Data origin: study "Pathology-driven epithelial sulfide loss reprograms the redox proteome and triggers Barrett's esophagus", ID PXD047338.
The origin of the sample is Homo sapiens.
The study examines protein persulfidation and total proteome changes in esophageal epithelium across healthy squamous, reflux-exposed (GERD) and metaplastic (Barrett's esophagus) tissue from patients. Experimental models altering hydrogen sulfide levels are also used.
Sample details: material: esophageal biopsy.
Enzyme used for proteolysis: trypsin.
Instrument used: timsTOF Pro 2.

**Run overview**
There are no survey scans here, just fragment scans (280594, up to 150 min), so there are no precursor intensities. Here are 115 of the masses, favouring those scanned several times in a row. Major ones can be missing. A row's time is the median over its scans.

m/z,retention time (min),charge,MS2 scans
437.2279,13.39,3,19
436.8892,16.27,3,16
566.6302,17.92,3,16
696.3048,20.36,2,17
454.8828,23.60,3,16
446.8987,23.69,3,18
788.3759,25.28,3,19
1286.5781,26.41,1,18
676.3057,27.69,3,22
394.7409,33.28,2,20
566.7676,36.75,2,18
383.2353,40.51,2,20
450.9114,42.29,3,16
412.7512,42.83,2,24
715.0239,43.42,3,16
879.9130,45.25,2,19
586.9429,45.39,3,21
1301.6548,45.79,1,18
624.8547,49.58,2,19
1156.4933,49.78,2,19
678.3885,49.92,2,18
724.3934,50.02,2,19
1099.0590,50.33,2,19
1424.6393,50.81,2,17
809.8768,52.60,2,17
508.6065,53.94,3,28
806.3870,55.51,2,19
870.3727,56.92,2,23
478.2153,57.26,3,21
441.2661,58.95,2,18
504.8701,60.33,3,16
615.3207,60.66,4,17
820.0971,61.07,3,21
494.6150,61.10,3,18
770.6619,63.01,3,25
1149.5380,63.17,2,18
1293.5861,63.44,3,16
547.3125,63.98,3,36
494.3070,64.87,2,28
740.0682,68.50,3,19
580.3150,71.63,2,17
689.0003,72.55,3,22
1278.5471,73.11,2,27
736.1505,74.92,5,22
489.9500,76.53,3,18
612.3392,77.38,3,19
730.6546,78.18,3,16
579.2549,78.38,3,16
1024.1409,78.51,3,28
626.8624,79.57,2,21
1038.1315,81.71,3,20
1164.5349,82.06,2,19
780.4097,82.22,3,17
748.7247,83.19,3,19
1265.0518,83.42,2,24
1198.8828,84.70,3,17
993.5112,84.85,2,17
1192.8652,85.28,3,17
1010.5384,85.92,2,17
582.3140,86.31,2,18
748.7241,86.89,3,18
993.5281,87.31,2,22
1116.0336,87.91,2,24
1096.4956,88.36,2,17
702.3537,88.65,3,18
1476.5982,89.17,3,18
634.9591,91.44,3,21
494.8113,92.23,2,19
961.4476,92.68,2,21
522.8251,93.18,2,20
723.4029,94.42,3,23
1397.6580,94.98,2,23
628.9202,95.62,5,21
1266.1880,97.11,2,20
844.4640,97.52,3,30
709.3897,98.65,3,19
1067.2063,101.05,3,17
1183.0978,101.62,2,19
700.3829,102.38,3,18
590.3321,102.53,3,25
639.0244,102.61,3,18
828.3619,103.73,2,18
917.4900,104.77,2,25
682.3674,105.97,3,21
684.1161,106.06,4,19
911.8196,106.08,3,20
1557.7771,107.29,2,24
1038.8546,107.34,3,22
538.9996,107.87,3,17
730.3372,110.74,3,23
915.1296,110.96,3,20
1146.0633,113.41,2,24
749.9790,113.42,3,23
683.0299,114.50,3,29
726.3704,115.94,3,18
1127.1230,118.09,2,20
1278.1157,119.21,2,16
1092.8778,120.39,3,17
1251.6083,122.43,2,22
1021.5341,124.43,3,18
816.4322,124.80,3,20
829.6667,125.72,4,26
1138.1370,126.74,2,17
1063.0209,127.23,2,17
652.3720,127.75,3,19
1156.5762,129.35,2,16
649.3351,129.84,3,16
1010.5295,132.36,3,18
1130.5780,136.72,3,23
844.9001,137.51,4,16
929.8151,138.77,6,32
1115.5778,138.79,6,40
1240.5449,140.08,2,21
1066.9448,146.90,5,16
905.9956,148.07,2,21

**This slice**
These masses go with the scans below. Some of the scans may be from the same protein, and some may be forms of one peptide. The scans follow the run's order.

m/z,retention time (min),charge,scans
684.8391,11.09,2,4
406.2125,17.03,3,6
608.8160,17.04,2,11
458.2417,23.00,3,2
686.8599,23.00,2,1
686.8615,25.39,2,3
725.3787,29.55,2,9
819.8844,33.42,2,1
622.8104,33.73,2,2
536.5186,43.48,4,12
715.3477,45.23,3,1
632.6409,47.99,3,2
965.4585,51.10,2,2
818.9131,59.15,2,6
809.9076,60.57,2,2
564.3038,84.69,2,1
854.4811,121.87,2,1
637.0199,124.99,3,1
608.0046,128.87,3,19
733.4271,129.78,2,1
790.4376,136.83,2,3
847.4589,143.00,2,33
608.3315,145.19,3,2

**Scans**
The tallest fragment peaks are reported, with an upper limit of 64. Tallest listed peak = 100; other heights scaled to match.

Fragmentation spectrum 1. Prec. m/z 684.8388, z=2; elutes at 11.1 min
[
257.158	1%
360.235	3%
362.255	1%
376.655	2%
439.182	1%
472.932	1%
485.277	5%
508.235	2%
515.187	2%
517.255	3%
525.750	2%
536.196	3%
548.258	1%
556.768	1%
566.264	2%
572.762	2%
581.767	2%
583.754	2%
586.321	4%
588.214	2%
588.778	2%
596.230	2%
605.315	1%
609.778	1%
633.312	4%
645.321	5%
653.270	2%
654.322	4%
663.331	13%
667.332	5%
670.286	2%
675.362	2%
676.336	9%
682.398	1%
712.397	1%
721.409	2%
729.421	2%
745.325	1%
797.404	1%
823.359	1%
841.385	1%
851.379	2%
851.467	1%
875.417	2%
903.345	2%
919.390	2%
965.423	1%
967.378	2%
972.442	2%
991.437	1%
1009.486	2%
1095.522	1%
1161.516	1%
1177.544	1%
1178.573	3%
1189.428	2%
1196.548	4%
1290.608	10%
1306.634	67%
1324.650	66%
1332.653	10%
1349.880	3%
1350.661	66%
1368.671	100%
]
Marked peaks: no assignments
Leading candidate: unknown

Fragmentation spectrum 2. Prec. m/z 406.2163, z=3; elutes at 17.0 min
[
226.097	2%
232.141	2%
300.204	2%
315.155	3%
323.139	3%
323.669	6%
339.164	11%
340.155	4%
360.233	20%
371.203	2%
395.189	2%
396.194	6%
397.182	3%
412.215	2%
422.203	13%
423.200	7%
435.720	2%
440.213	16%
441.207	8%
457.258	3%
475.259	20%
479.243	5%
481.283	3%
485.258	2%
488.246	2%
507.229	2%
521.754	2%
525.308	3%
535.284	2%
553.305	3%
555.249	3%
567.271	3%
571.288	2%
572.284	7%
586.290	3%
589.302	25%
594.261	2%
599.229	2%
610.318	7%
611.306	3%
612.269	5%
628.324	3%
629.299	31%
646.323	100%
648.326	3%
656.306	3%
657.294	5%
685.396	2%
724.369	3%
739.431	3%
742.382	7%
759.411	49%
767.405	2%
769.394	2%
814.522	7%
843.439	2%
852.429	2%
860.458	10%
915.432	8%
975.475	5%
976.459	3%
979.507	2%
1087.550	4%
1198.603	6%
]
Marked peaks: y2 232.141, y6-NH3++ 315.155, y6++ 323.669, b3-H2O 339.164, b3-NH3 340.155, y3 360.233, y7-H2O++ 371.203, b4-H2O 440.213, y4-H2O 457.258, y4 475.259, y9-H2O++ 479.243, y9++ 488.246, b10++ 521.754, b5-H2O 553.305, y5-H2O 571.288, y5-NH3 572.284, y5 589.302, b6-H2O 610.318, b6-NH3 611.306, b6 628.324, y6-NH3 629.299, y6 646.323, b7-H2O 724.369, b7 742.382, y7 759.411, y8-NH3 843.439, y8 860.458, y9 975.475
Leading candidate: QLDTLGNDKGR (confidence 99%)

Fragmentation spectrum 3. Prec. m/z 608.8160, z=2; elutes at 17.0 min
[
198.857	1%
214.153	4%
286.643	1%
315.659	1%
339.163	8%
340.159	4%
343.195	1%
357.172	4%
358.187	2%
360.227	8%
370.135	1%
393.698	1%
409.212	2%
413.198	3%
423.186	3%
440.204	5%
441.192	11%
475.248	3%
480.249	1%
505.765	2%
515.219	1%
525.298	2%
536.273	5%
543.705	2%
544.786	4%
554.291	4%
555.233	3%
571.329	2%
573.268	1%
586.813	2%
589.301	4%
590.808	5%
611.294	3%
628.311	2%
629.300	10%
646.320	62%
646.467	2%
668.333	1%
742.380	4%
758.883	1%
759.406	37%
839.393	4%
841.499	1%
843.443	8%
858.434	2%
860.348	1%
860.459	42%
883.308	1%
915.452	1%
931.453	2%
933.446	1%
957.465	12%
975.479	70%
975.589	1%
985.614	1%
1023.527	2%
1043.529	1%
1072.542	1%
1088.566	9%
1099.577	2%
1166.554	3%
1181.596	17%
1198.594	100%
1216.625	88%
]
The same neutral mass as scan 2, at another charge and at about the same time. Recurring here: that scan's b7, y3, y5, y6, y7, y8 and y9.
Marked peaks: a2 214.153, y5-NH3++ 286.643, b3-H2O 339.163, b3 357.172, y3 360.227, b4-H2O 440.204, b4-NH3 441.192, y10-NH3++ 536.273, y10++ 544.786, y5 589.301, b6-NH3 611.294, y6-H2O 628.311, y6-NH3 629.300, y6 646.320, b7 742.380, y7 759.406, b8-H2O 839.393, y8-NH3 843.443, y8 860.459, y9-H2O 957.465, y9 975.479, y10 1088.566, parent 1216.625
Leading candidate: QLDTLGNDKGR (confidence 99%)

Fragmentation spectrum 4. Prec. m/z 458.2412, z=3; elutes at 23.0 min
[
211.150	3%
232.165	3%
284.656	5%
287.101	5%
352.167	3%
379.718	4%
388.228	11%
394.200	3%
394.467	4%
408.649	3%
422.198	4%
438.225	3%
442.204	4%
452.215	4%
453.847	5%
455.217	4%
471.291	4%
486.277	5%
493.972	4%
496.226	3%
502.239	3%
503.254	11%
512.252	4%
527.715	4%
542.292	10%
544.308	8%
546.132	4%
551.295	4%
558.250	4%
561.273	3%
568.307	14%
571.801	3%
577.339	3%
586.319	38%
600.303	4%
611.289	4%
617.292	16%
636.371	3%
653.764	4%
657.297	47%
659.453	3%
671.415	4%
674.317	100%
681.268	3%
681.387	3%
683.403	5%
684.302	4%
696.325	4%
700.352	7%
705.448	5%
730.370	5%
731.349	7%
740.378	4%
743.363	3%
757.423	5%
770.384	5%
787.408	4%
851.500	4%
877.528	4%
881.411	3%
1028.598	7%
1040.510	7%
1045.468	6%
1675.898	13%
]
Marked peaks: b5-H2O++ 284.656, y3 388.228, y7++ 394.200, y9++ 502.239, y4 503.254, b5-H2O 568.307, b5 586.319, y5 617.292, y6-NH3 657.297, y6 674.317, b6-H2O 681.387, y7-NH3 770.384, y7 787.408
Leading candidate: KQLDTLGNDK[+27.9949]GR (confidence 90%)

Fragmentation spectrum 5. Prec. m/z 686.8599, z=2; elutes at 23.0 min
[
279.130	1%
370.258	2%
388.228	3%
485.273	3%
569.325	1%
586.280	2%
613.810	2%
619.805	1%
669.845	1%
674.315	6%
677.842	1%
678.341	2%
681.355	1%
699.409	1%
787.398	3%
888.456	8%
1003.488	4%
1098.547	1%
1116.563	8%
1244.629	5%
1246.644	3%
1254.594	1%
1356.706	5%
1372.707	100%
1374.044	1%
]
Same neutral mass as scan 4, at another charge and at about the same time. Shared peaks include that scan's y3, y6 and y7.
Marked peaks: y3 388.228, b4 485.273, y11-H2O++ 613.810, y6 674.315, parent-NH3++ 678.341, b6 699.409, y7 787.398, y8 888.456, y9 1003.488, y10-H2O 1098.547, y10 1116.563, y11 1244.629
Leading candidate: KQLDTLGNDK[+27.9949]GR (confidence 90%)

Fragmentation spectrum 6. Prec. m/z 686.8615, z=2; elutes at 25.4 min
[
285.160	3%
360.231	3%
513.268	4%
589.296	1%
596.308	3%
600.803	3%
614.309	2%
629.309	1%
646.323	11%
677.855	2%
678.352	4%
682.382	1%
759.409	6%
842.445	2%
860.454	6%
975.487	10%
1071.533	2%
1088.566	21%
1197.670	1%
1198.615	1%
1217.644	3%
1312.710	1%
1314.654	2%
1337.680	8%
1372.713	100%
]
Relative to scan 2, the neutral mass is about 156.08 Da heavier. Recurring here: that scan's y3, y5, y6, y7, y8 and y9.
Marked peaks: b2 285.160, y3 360.231, b4 513.268, y5 589.296, b5-H2O 596.308, b5 614.309, y6-NH3 629.309, y6 646.323, parent-H2O++ 677.855, parent-NH3++ 678.352, y7 759.409, y8-H2O 842.445, y8 860.454, y9 975.487, y10-NH3 1071.533, y10 1088.566, b11 1198.615, parent 1372.713
Leading candidate: K[+27.9949]QLDTLGNDKGR (confidence 85%); alternatively anything else (confidence 15%)

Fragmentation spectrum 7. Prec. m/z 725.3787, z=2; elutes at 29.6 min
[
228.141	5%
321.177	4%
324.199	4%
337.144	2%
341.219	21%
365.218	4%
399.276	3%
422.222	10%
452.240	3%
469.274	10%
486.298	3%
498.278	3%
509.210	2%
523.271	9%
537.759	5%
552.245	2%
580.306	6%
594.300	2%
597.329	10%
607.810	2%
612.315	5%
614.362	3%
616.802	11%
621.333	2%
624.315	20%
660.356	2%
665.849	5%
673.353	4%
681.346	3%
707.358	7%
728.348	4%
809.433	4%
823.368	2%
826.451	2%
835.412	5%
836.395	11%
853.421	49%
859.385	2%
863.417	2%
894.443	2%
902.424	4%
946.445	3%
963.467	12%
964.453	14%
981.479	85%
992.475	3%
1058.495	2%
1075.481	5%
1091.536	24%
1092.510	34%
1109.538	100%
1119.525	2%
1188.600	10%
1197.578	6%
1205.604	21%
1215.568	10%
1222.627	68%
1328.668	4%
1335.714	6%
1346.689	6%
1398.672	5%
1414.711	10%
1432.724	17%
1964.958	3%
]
Marked peaks: y3 321.177, b3 341.219, y4 422.222, b4 469.274, y5 523.271, b5-NH3 580.306, b5 597.329, y6 624.315, y7-H2O 707.358, b7 826.451, y8-H2O 835.412, y8-NH3 836.395, y8 853.421, y9-H2O 963.467, y9-NH3 964.453, y9 981.479, y10-H2O 1091.536, y10-NH3 1092.510, y10 1109.538, y11-NH3 1205.604, y11 1222.627, y12 1335.714
Leading candidate: NLLQQQTTTTSSK (confidence 99%)

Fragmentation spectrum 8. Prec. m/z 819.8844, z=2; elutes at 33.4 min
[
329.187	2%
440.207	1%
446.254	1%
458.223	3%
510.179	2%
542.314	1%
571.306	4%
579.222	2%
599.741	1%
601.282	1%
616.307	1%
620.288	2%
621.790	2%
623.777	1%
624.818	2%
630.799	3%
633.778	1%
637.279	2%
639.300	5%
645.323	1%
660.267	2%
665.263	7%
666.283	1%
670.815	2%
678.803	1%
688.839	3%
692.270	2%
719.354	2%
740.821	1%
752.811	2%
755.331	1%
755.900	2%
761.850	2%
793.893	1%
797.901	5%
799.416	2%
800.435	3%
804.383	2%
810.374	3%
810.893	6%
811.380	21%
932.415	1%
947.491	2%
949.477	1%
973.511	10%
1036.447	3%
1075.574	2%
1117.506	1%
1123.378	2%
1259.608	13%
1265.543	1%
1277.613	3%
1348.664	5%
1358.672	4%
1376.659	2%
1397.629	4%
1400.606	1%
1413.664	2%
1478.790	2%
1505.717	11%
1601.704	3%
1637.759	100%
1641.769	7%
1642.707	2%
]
Marked peaks: b3 329.187, b4-H2O 440.207, b4 458.223, b5 571.306, b11-NH3++ 630.799, b11++ 639.300, b12++ 688.839, y6 692.270, parent-NH3++ 811.380, b8 947.491, b11-H2O 1259.608, b11 1277.613, b12-H2O 1358.672, b12 1376.659, y12 1397.629, b13 1505.717
Leading candidate: LQSELKTM[+15.9949]QDSVED (confidence 99%)

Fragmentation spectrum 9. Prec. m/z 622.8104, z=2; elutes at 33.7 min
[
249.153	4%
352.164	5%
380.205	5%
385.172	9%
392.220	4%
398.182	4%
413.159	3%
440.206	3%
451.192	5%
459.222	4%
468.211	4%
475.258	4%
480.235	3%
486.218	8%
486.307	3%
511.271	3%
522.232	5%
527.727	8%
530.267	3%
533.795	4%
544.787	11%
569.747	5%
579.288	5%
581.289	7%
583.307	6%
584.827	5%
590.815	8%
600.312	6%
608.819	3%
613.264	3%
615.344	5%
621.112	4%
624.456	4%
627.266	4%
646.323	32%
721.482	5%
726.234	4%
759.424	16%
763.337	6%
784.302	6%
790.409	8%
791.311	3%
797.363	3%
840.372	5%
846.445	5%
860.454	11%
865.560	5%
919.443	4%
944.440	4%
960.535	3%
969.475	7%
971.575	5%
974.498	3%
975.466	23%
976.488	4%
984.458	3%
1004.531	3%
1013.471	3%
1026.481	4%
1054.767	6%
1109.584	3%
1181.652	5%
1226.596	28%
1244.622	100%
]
Relative to scan 2, this peptide measures about 27.98 Da heavier. The peaks in common include that scan's y4, y6, y7, y8 and y9.
Marked peaks: y7++ 380.205, b3 385.172, b4-H2O 468.211, y4 475.258, b4 486.218, y10++ 544.787, b5-H2O 581.289, y6 646.323, y7 759.424, y8 860.454, y9 975.466, b9 1013.471, parent 1244.622
Leading candidate: [+27.9949]-QLDTLGNDKGR (confidence 90%)

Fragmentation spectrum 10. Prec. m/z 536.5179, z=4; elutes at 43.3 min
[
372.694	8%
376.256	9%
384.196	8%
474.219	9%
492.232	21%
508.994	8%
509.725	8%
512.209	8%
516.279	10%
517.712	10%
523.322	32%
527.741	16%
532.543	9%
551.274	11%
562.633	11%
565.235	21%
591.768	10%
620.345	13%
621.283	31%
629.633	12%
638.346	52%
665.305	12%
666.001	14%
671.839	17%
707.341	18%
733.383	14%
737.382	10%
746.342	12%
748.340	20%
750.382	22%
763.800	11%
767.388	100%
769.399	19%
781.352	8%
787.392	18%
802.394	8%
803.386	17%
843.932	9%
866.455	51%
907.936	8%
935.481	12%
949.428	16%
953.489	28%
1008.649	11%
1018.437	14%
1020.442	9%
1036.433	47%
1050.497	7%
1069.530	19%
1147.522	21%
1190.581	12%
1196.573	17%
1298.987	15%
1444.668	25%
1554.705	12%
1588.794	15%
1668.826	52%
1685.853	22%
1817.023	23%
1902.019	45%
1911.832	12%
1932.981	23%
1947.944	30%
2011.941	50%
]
Marked peaks: y3 376.256, y6++ 384.196, y4 523.322, y5-H2O 620.345, y5 638.346, y6 767.388, y7 866.455, y15++ 907.936, y8-H2O 935.481, y8 953.489, y9-H2O 1050.497, b10 1190.581, y10 1196.573, y12 1444.668, y14-NH3 1668.826, y14 1685.853, y17-H2O 2011.941
Leading candidate: LQSELKTM[+15.9949]QDSVEDFKTK (confidence 99%)

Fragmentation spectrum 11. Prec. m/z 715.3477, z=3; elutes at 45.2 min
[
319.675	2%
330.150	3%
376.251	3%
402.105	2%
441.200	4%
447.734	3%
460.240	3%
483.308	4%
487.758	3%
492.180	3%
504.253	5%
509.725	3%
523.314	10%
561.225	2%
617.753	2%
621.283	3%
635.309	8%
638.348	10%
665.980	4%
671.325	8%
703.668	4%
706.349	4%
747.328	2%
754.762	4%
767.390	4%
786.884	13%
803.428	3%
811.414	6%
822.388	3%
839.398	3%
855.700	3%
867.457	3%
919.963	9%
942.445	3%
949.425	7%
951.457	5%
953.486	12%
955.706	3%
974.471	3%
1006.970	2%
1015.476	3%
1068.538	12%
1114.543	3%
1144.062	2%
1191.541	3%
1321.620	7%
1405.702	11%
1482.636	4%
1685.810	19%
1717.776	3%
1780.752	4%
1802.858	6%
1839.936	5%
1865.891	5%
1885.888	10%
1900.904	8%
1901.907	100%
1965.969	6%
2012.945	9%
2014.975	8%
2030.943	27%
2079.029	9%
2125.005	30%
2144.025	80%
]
Against scan 10, the neutral mass is about 0.98 Da heavier. Shared peaks include scan 10's y3, y4, y5, y6 and y8. Shifted by that mass: scan 10's b10 to 1191.541.
Marked peaks: y5++ 319.675, y3 376.251, b4-H2O 441.200, y4 523.314, y5 638.348, y6 767.390, y13++ 786.884, y16-H2O++ 942.445, y16++ 951.457, y8 953.486, y17-H2O++ 1006.970, y9 1068.538, b10 1191.541, y14 1685.810, y16 1901.907, y17-H2O 2012.945, y17 2030.943, parent 2144.025
Leading candidate: LQ[+0.9840]SELKTM[+15.9949]QDSVEDFKTK (confidence 80%); alternatively LQSELKTM[+15.9949]QDSVEDFKTK at M+1 (confidence 10%)
Either deamidation, or the instrument picked a heavier isotope.

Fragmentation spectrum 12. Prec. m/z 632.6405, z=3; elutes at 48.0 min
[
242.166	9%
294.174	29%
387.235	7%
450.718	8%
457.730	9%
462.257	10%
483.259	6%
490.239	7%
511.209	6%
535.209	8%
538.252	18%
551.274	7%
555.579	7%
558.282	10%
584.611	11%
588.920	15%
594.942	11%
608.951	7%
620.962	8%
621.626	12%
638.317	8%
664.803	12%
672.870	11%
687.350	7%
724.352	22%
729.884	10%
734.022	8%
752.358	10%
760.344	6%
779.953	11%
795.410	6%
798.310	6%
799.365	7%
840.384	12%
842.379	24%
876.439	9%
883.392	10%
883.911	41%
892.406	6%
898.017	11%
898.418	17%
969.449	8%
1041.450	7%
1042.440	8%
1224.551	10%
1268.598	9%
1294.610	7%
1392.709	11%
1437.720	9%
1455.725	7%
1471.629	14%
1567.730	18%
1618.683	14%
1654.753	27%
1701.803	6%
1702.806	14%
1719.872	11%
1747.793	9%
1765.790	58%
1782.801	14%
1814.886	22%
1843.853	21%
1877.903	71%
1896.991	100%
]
Marked peaks: y4 538.252, y15+++ 594.942, y6 724.352, y15-NH3++ 883.392, y13 1567.730, y14 1654.753, y15-NH3 1765.790, y15 1782.801
Leading candidate: LQSELKT[-18.0106]M[+15.9949]QDSVEDFK (confidence 10%); alternatively LQSELKTM[+15.9949]QD[-18.0106]SVEDFK (confidence 10%); alternatively LQSE[-18.0106]LKTM[+15.9949]QDSVEDFK (confidence 5%); alternatively LQS[-18.0106]ELKTM[+15.9949]QDSVEDFK (confidence 5%); alternatively anything else (confidence 70%)
The fragments leave the site open.

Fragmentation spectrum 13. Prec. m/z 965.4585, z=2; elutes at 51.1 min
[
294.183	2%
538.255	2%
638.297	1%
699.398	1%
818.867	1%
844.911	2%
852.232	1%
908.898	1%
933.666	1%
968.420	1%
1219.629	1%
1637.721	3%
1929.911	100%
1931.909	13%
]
Marked peaks: y2 294.183, y4 538.255, b11-H2O++ 638.297, b6 699.398, b14++ 818.867, parent 1929.911
Leading candidate: LQSELKTM[+31.9898]QDSVEDFK (confidence 35%); alternatively anything else (confidence 65%)

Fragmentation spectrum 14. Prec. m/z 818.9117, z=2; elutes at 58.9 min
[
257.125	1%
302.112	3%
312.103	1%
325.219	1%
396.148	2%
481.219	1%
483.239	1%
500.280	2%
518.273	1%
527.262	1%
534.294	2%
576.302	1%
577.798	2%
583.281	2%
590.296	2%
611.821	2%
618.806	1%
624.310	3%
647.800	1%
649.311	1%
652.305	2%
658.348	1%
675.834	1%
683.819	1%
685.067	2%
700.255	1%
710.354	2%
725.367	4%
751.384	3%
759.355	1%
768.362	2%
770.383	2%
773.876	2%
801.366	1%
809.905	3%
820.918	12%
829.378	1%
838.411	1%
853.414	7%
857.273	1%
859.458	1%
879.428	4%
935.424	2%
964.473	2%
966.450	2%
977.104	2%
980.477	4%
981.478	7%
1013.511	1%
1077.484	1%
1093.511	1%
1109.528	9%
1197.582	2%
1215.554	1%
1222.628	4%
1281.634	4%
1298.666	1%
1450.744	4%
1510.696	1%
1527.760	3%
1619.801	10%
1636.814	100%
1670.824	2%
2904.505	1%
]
Against scan 7, the neutral mass is about 187.07 Da heavier. Shared peaks include that scan's y6, y8, y9, y10 and y11. Shifted by that mass: scan 7's b7 to 1013.511 (b8 here).
Marked peaks: b2 302.112, y11++ 611.821, y6 624.310, y7 725.367, parent-H2O++ 809.905, y8 853.414, y9-NH3 964.473, y9 981.478, b8 1013.511, y10 1109.528, b10-H2O 1197.582, y11 1222.628, y13 1450.744, parent 1636.814
Leading candidate: WN[+0.9840]LLQQQTTTTSSK (confidence 99%)

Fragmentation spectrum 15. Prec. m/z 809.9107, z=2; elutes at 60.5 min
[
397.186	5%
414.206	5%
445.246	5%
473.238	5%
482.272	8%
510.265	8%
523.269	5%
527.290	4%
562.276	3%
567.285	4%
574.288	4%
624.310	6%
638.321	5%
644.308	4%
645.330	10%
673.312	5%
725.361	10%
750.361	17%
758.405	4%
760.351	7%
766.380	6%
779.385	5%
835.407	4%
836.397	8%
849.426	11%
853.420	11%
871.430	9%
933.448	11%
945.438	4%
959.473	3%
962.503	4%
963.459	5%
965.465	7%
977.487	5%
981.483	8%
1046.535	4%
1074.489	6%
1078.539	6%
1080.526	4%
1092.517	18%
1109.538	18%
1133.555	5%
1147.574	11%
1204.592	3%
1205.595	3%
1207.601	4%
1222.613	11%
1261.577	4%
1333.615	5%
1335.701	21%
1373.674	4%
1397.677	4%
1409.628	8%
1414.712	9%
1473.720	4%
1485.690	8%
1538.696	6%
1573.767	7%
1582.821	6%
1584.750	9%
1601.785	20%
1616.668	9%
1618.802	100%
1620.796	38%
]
Relative to scan 14, this peptide measures about 18.00 Da lighter. The peaks in common include scan 14's y6, y7, y8, y9, y10 and y11.
Marked peaks: b3 397.186, a4 482.272, b4 510.265, y5 523.269, y6 624.310, b5 638.321, y7 725.361, b6 766.380, y8-H2O 835.407, y8-NH3 836.397, y8 853.420, y9-H2O 963.459, b8-H2O 977.487, y9 981.483, b9-H2O 1078.539, y10-NH3 1092.517, y10 1109.538, y11-H2O 1204.592, y11-NH3 1205.595, y11 1222.613, y12 1335.701, y13-H2O 1414.712, parent 1618.802
Leading candidate: WN[-17.0265]LLQQQTTTTSSK (confidence 75%); alternatively anything else (confidence 25%)

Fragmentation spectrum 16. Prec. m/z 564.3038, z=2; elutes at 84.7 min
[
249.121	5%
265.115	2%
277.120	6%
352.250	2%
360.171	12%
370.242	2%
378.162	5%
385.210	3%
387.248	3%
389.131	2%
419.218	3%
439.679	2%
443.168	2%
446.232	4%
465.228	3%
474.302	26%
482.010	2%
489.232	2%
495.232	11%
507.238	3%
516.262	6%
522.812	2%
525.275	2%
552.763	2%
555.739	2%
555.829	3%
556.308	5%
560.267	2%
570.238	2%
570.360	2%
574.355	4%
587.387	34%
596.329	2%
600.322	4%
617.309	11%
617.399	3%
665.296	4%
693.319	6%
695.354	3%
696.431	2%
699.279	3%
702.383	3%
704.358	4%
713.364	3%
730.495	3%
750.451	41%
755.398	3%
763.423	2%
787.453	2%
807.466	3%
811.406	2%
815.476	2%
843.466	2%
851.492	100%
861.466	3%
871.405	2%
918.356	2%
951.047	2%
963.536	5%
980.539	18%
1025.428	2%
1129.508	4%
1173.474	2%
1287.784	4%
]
Marked peaks: a2 249.121, b2 277.120, y3-NH3 370.242, b3 378.162, y4 474.302, y5-NH3 570.360, y5 587.387, y6 750.451, y7 851.492, y8 980.539
Leading candidate: FETYLSVLR (confidence 99%)

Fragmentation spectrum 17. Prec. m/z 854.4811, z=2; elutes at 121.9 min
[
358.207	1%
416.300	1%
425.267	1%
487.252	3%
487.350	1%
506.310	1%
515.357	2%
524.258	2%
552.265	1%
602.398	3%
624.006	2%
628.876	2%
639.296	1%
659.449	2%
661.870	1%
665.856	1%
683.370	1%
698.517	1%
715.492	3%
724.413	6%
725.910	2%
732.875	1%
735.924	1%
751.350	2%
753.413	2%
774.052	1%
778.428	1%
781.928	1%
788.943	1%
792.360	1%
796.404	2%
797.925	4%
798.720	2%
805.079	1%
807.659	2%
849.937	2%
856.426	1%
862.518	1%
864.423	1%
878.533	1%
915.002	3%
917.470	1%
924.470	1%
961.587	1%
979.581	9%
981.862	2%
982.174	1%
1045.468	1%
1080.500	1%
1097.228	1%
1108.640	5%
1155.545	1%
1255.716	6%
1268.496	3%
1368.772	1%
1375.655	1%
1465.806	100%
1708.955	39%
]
Marked peaks: y3 416.300, y4 515.357, y5 602.398, y6 715.492, y12-H2O++ 724.413, y13-H2O++ 788.943, y7 878.533, y8-H2O 961.587, y8 979.581, y9 1108.640, y10 1255.716, y11 1368.772
Leading candidate: LEPLFETYLSVLRK (confidence 99%)

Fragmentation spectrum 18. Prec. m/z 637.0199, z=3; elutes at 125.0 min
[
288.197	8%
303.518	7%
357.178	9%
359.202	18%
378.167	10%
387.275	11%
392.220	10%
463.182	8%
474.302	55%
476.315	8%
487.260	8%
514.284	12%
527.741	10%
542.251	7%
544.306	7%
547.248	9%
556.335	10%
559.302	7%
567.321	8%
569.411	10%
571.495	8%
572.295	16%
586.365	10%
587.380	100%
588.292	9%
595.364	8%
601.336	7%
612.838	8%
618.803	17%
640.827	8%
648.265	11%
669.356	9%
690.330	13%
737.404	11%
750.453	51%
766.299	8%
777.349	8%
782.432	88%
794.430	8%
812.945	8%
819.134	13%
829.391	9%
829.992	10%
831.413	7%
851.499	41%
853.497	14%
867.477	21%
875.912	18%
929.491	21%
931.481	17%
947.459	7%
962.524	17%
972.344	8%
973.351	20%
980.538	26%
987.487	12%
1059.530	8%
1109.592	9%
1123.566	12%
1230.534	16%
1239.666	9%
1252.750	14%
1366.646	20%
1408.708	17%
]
Against scan 16, the neutral mass is about 781.44 Da heavier. The peaks in common include scan 16's y4, y5, y6, y7 and y8.
Marked peaks: internal-NLE 357.178, internal-FET 378.167, y3 387.275, y4 474.302, a5 544.306, b5 572.295, y5 587.380, b6 669.356, y6 750.453, b7 782.432, y7 851.499, b8 929.491, y8-H2O 962.524, y8 980.538, y9-H2O 1109.592
Leading candidate: SKNLEPLFETYLSVLR (confidence 99%)

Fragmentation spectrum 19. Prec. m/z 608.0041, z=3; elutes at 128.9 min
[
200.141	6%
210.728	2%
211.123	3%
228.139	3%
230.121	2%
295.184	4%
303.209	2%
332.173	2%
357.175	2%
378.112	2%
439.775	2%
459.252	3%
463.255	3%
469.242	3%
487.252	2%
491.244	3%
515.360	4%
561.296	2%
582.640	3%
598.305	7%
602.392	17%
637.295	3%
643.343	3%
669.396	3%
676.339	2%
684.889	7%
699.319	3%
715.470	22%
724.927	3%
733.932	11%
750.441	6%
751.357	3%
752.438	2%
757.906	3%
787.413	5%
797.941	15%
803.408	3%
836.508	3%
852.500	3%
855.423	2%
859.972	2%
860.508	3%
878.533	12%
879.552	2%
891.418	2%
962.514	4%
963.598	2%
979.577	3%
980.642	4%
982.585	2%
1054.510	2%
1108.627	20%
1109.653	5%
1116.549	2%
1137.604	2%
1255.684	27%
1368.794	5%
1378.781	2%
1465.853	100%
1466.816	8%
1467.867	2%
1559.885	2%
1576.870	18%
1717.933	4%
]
Compared with scan 17, this peptide measures about 114.04 Da heavier. Recurring here: that scan's y4, y5, y7, y8, y9 and y11.
Marked peaks: a2 200.141, y2 303.209, b3 357.175, y7++ 439.775, internal-EPLF 487.252, internal-LFET 491.244, y4 515.360, y5 602.392, y11++ 684.889, y6 715.470, internal-PLFETY 751.357, y13++ 797.941, y7 878.533, y8 979.577, y9 1108.627, y10 1255.684, y11 1368.794, y12 1465.853, y13-H2O 1576.870
Leading candidate: NLEPLFETYLSVLRK (confidence 99%)

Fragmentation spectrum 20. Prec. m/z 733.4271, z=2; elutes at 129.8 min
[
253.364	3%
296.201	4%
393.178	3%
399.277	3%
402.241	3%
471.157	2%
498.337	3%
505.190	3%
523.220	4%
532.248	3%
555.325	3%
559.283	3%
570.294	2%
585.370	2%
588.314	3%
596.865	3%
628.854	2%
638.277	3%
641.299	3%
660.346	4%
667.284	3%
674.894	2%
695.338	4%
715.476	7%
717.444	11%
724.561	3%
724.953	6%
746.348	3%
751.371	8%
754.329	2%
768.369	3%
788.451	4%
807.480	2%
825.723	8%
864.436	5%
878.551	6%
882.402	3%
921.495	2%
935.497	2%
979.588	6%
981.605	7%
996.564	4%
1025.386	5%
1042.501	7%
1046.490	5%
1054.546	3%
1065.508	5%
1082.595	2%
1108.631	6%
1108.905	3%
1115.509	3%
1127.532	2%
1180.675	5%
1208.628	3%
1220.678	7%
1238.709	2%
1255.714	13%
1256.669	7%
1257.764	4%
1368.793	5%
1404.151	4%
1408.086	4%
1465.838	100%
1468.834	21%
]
Compared with scan 17, this peptide measures about 242.11 Da lighter. Shared peaks include that scan's y6, y7, y8, y9, y10 and y11.
Marked peaks: y3-NH3 399.277, y4-NH3 498.337, b5-H2O 570.294, y5-NH3 585.370, b5 588.314, y6 715.476, b6 751.371, b7 864.436, y7 878.551, y8 979.588, y9 1108.631, y10 1255.714, y11 1368.793, parent 1465.838
Leading candidate: PLFETYLSVLRK (confidence 99%)

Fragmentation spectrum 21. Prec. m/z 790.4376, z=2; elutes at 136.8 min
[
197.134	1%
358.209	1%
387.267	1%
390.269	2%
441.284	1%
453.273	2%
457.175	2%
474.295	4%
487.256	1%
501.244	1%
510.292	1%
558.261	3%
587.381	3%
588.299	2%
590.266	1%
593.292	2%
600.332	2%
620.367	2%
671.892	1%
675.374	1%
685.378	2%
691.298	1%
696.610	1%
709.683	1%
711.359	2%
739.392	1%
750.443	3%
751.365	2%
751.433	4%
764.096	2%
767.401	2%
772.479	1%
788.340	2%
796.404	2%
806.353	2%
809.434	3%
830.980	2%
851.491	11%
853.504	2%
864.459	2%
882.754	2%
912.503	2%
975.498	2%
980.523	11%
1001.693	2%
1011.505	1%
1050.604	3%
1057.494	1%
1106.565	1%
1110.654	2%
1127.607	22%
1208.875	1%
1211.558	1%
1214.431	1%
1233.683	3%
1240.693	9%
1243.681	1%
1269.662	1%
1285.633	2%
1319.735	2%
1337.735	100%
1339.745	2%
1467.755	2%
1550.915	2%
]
Against scan 17, this peptide measures about 128.09 Da lighter. Shifted by that mass: scan 17's y4 to 387.267 (y3 here), y7 to 750.443 (y6 here), y8 to 851.491 (y7 here), y10 to 1127.607 (y9 here), y11 to 1240.693 (y10 here).
Marked peaks: internal-PLF 358.209, y3 387.267, y4 474.295, y5 587.381, internal-PLFET 588.299, b5 600.332, b6-H2O 711.359, y6 750.443, y7 851.491, y8 980.523, b9 1106.565, y9 1127.607, y10 1240.693, y11-H2O 1319.735, y11 1337.735
Leading candidate: LEPLFETYLSVLR (confidence 99%)

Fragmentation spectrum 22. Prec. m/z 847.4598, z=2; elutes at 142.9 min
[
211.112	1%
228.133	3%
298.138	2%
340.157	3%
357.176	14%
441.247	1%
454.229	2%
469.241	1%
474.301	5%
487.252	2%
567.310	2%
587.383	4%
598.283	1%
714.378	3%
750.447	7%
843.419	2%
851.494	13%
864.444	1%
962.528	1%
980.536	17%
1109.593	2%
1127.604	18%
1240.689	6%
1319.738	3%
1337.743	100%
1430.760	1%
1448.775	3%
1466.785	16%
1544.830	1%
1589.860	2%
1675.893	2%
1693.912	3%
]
Against scan 21, the neutral mass is about 114.04 Da heavier. The peaks in common include that scan's y4, y5, y6, y7, y8, y9, y10 and y11. Shifted by that mass: that scan's b5 to 714.378 (b6 here).
Marked peaks: b2 228.133, b3 357.176, b4 454.229, y4 474.301, internal-EPLF 487.252, b5 567.310, y5 587.383, b6 714.378, y6 750.447, b7 843.419, y7 851.494, y8-H2O 962.528, y8 980.536, y9-H2O 1109.593, y9 1127.604, y10 1240.689, y11-H2O 1319.738, y11 1337.743, y12-H2O 1448.775, y12 1466.785, parent 1693.912
Leading candidate: NLEPLFETYLSVLR (confidence 99%)

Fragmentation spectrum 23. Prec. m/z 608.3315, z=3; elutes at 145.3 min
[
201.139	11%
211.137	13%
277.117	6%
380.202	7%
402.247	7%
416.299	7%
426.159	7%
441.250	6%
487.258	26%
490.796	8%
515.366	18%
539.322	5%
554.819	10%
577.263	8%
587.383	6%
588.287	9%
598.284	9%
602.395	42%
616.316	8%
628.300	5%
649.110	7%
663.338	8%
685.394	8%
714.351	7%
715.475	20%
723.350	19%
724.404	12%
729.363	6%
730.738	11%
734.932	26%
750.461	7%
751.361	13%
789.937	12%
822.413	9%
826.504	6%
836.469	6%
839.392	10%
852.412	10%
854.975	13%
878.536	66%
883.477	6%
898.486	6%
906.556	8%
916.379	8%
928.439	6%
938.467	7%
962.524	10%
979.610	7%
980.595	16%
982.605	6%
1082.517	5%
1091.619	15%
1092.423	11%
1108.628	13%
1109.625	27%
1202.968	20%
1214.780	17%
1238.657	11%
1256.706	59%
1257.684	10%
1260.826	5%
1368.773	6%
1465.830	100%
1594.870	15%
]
Marked peaks: no assignments
Leading candidate: unidentified

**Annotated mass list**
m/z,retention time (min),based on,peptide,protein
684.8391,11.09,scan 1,unknown,-
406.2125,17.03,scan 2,QLDTLGNDKGR,"KRT4 (or a close relative), a contaminant"
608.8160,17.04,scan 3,QLDTLGNDKGR,"KRT4 (or a close relative), a contaminant"
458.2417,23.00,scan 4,KQLDTLGNDK[+27.9949]GR,"KRT4 (or a close relative), a contaminant"
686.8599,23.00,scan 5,KQLDTLGNDK[+27.9949]GR,"KRT4 (or a close relative), a contaminant"
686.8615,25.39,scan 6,K[+27.9949]QLDTLGNDKGR,"KRT4 (or a close relative), a contaminant"
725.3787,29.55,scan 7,NLLQQQTTTTSSK,"KRT4 (or a close relative), a contaminant"
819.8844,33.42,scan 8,LQSELKTM[+15.9949]QDSVED,"KRT4 (or a close relative), a contaminant"
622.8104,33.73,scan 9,[+27.9949]-QLDTLGNDKGR,"KRT4 (or a close relative), a contaminant"
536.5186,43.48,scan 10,LQSELKTM[+15.9949]QDSVEDFKTK,"KRT4 (or a close relative), a contaminant"
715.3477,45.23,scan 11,LQ[+0.9840]SELKTM[+15.9949]QDSVEDFKTK (uncertain),"KRT4 (or a close relative), a contaminant"
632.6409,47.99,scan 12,LQSELKT[-18.0106]M[+15.9949]QDSVEDFK (only a guess),"KRT4 (or a close relative), a contaminant, if the peptide is right"
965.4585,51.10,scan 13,LQSELKTM[+31.9898]QDSVEDFK (only a guess),"KRT4 (or a close relative), a contaminant, if the peptide is right"
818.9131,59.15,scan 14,WN[+0.9840]LLQQQTTTTSSK,"KRT4 (or a close relative), a contaminant"
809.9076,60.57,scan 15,WN[-17.0265]LLQQQTTTTSSK (uncertain),"KRT4 (or a close relative), a contaminant, if the peptide is right"
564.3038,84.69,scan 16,FETYLSVLR,"KRT4 (or a close relative), a contaminant"
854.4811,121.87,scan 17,LEPLFETYLSVLRK,"KRT4 (or a close relative), a contaminant"
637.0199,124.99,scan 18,SKNLEPLFETYLSVLR,"KRT4 (or a close relative), a contaminant"
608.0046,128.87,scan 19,NLEPLFETYLSVLRK,"KRT4 (or a close relative), a contaminant"
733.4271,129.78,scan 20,PLFETYLSVLRK,"KRT4 (or a close relative), a contaminant"
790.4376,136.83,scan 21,LEPLFETYLSVLR,"KRT4 (or a close relative), a contaminant"
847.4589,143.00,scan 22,NLEPLFETYLSVLR,"KRT4 (or a close relative), a contaminant"
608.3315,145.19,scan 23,unknown,-

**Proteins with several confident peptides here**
- Scans 2, 3, 4, 5, 6, 7, 8, 9, 10, 11, 14, 16, 17, 18, 19, 20, 21 and 22: 13 peptides of Keratin, type II cytoskeletal 4 (KRT4, P19013), a common contaminant. These scans cover residues 169-226 of its 520 residues. Scans 12, 13 and 15 may belong here too.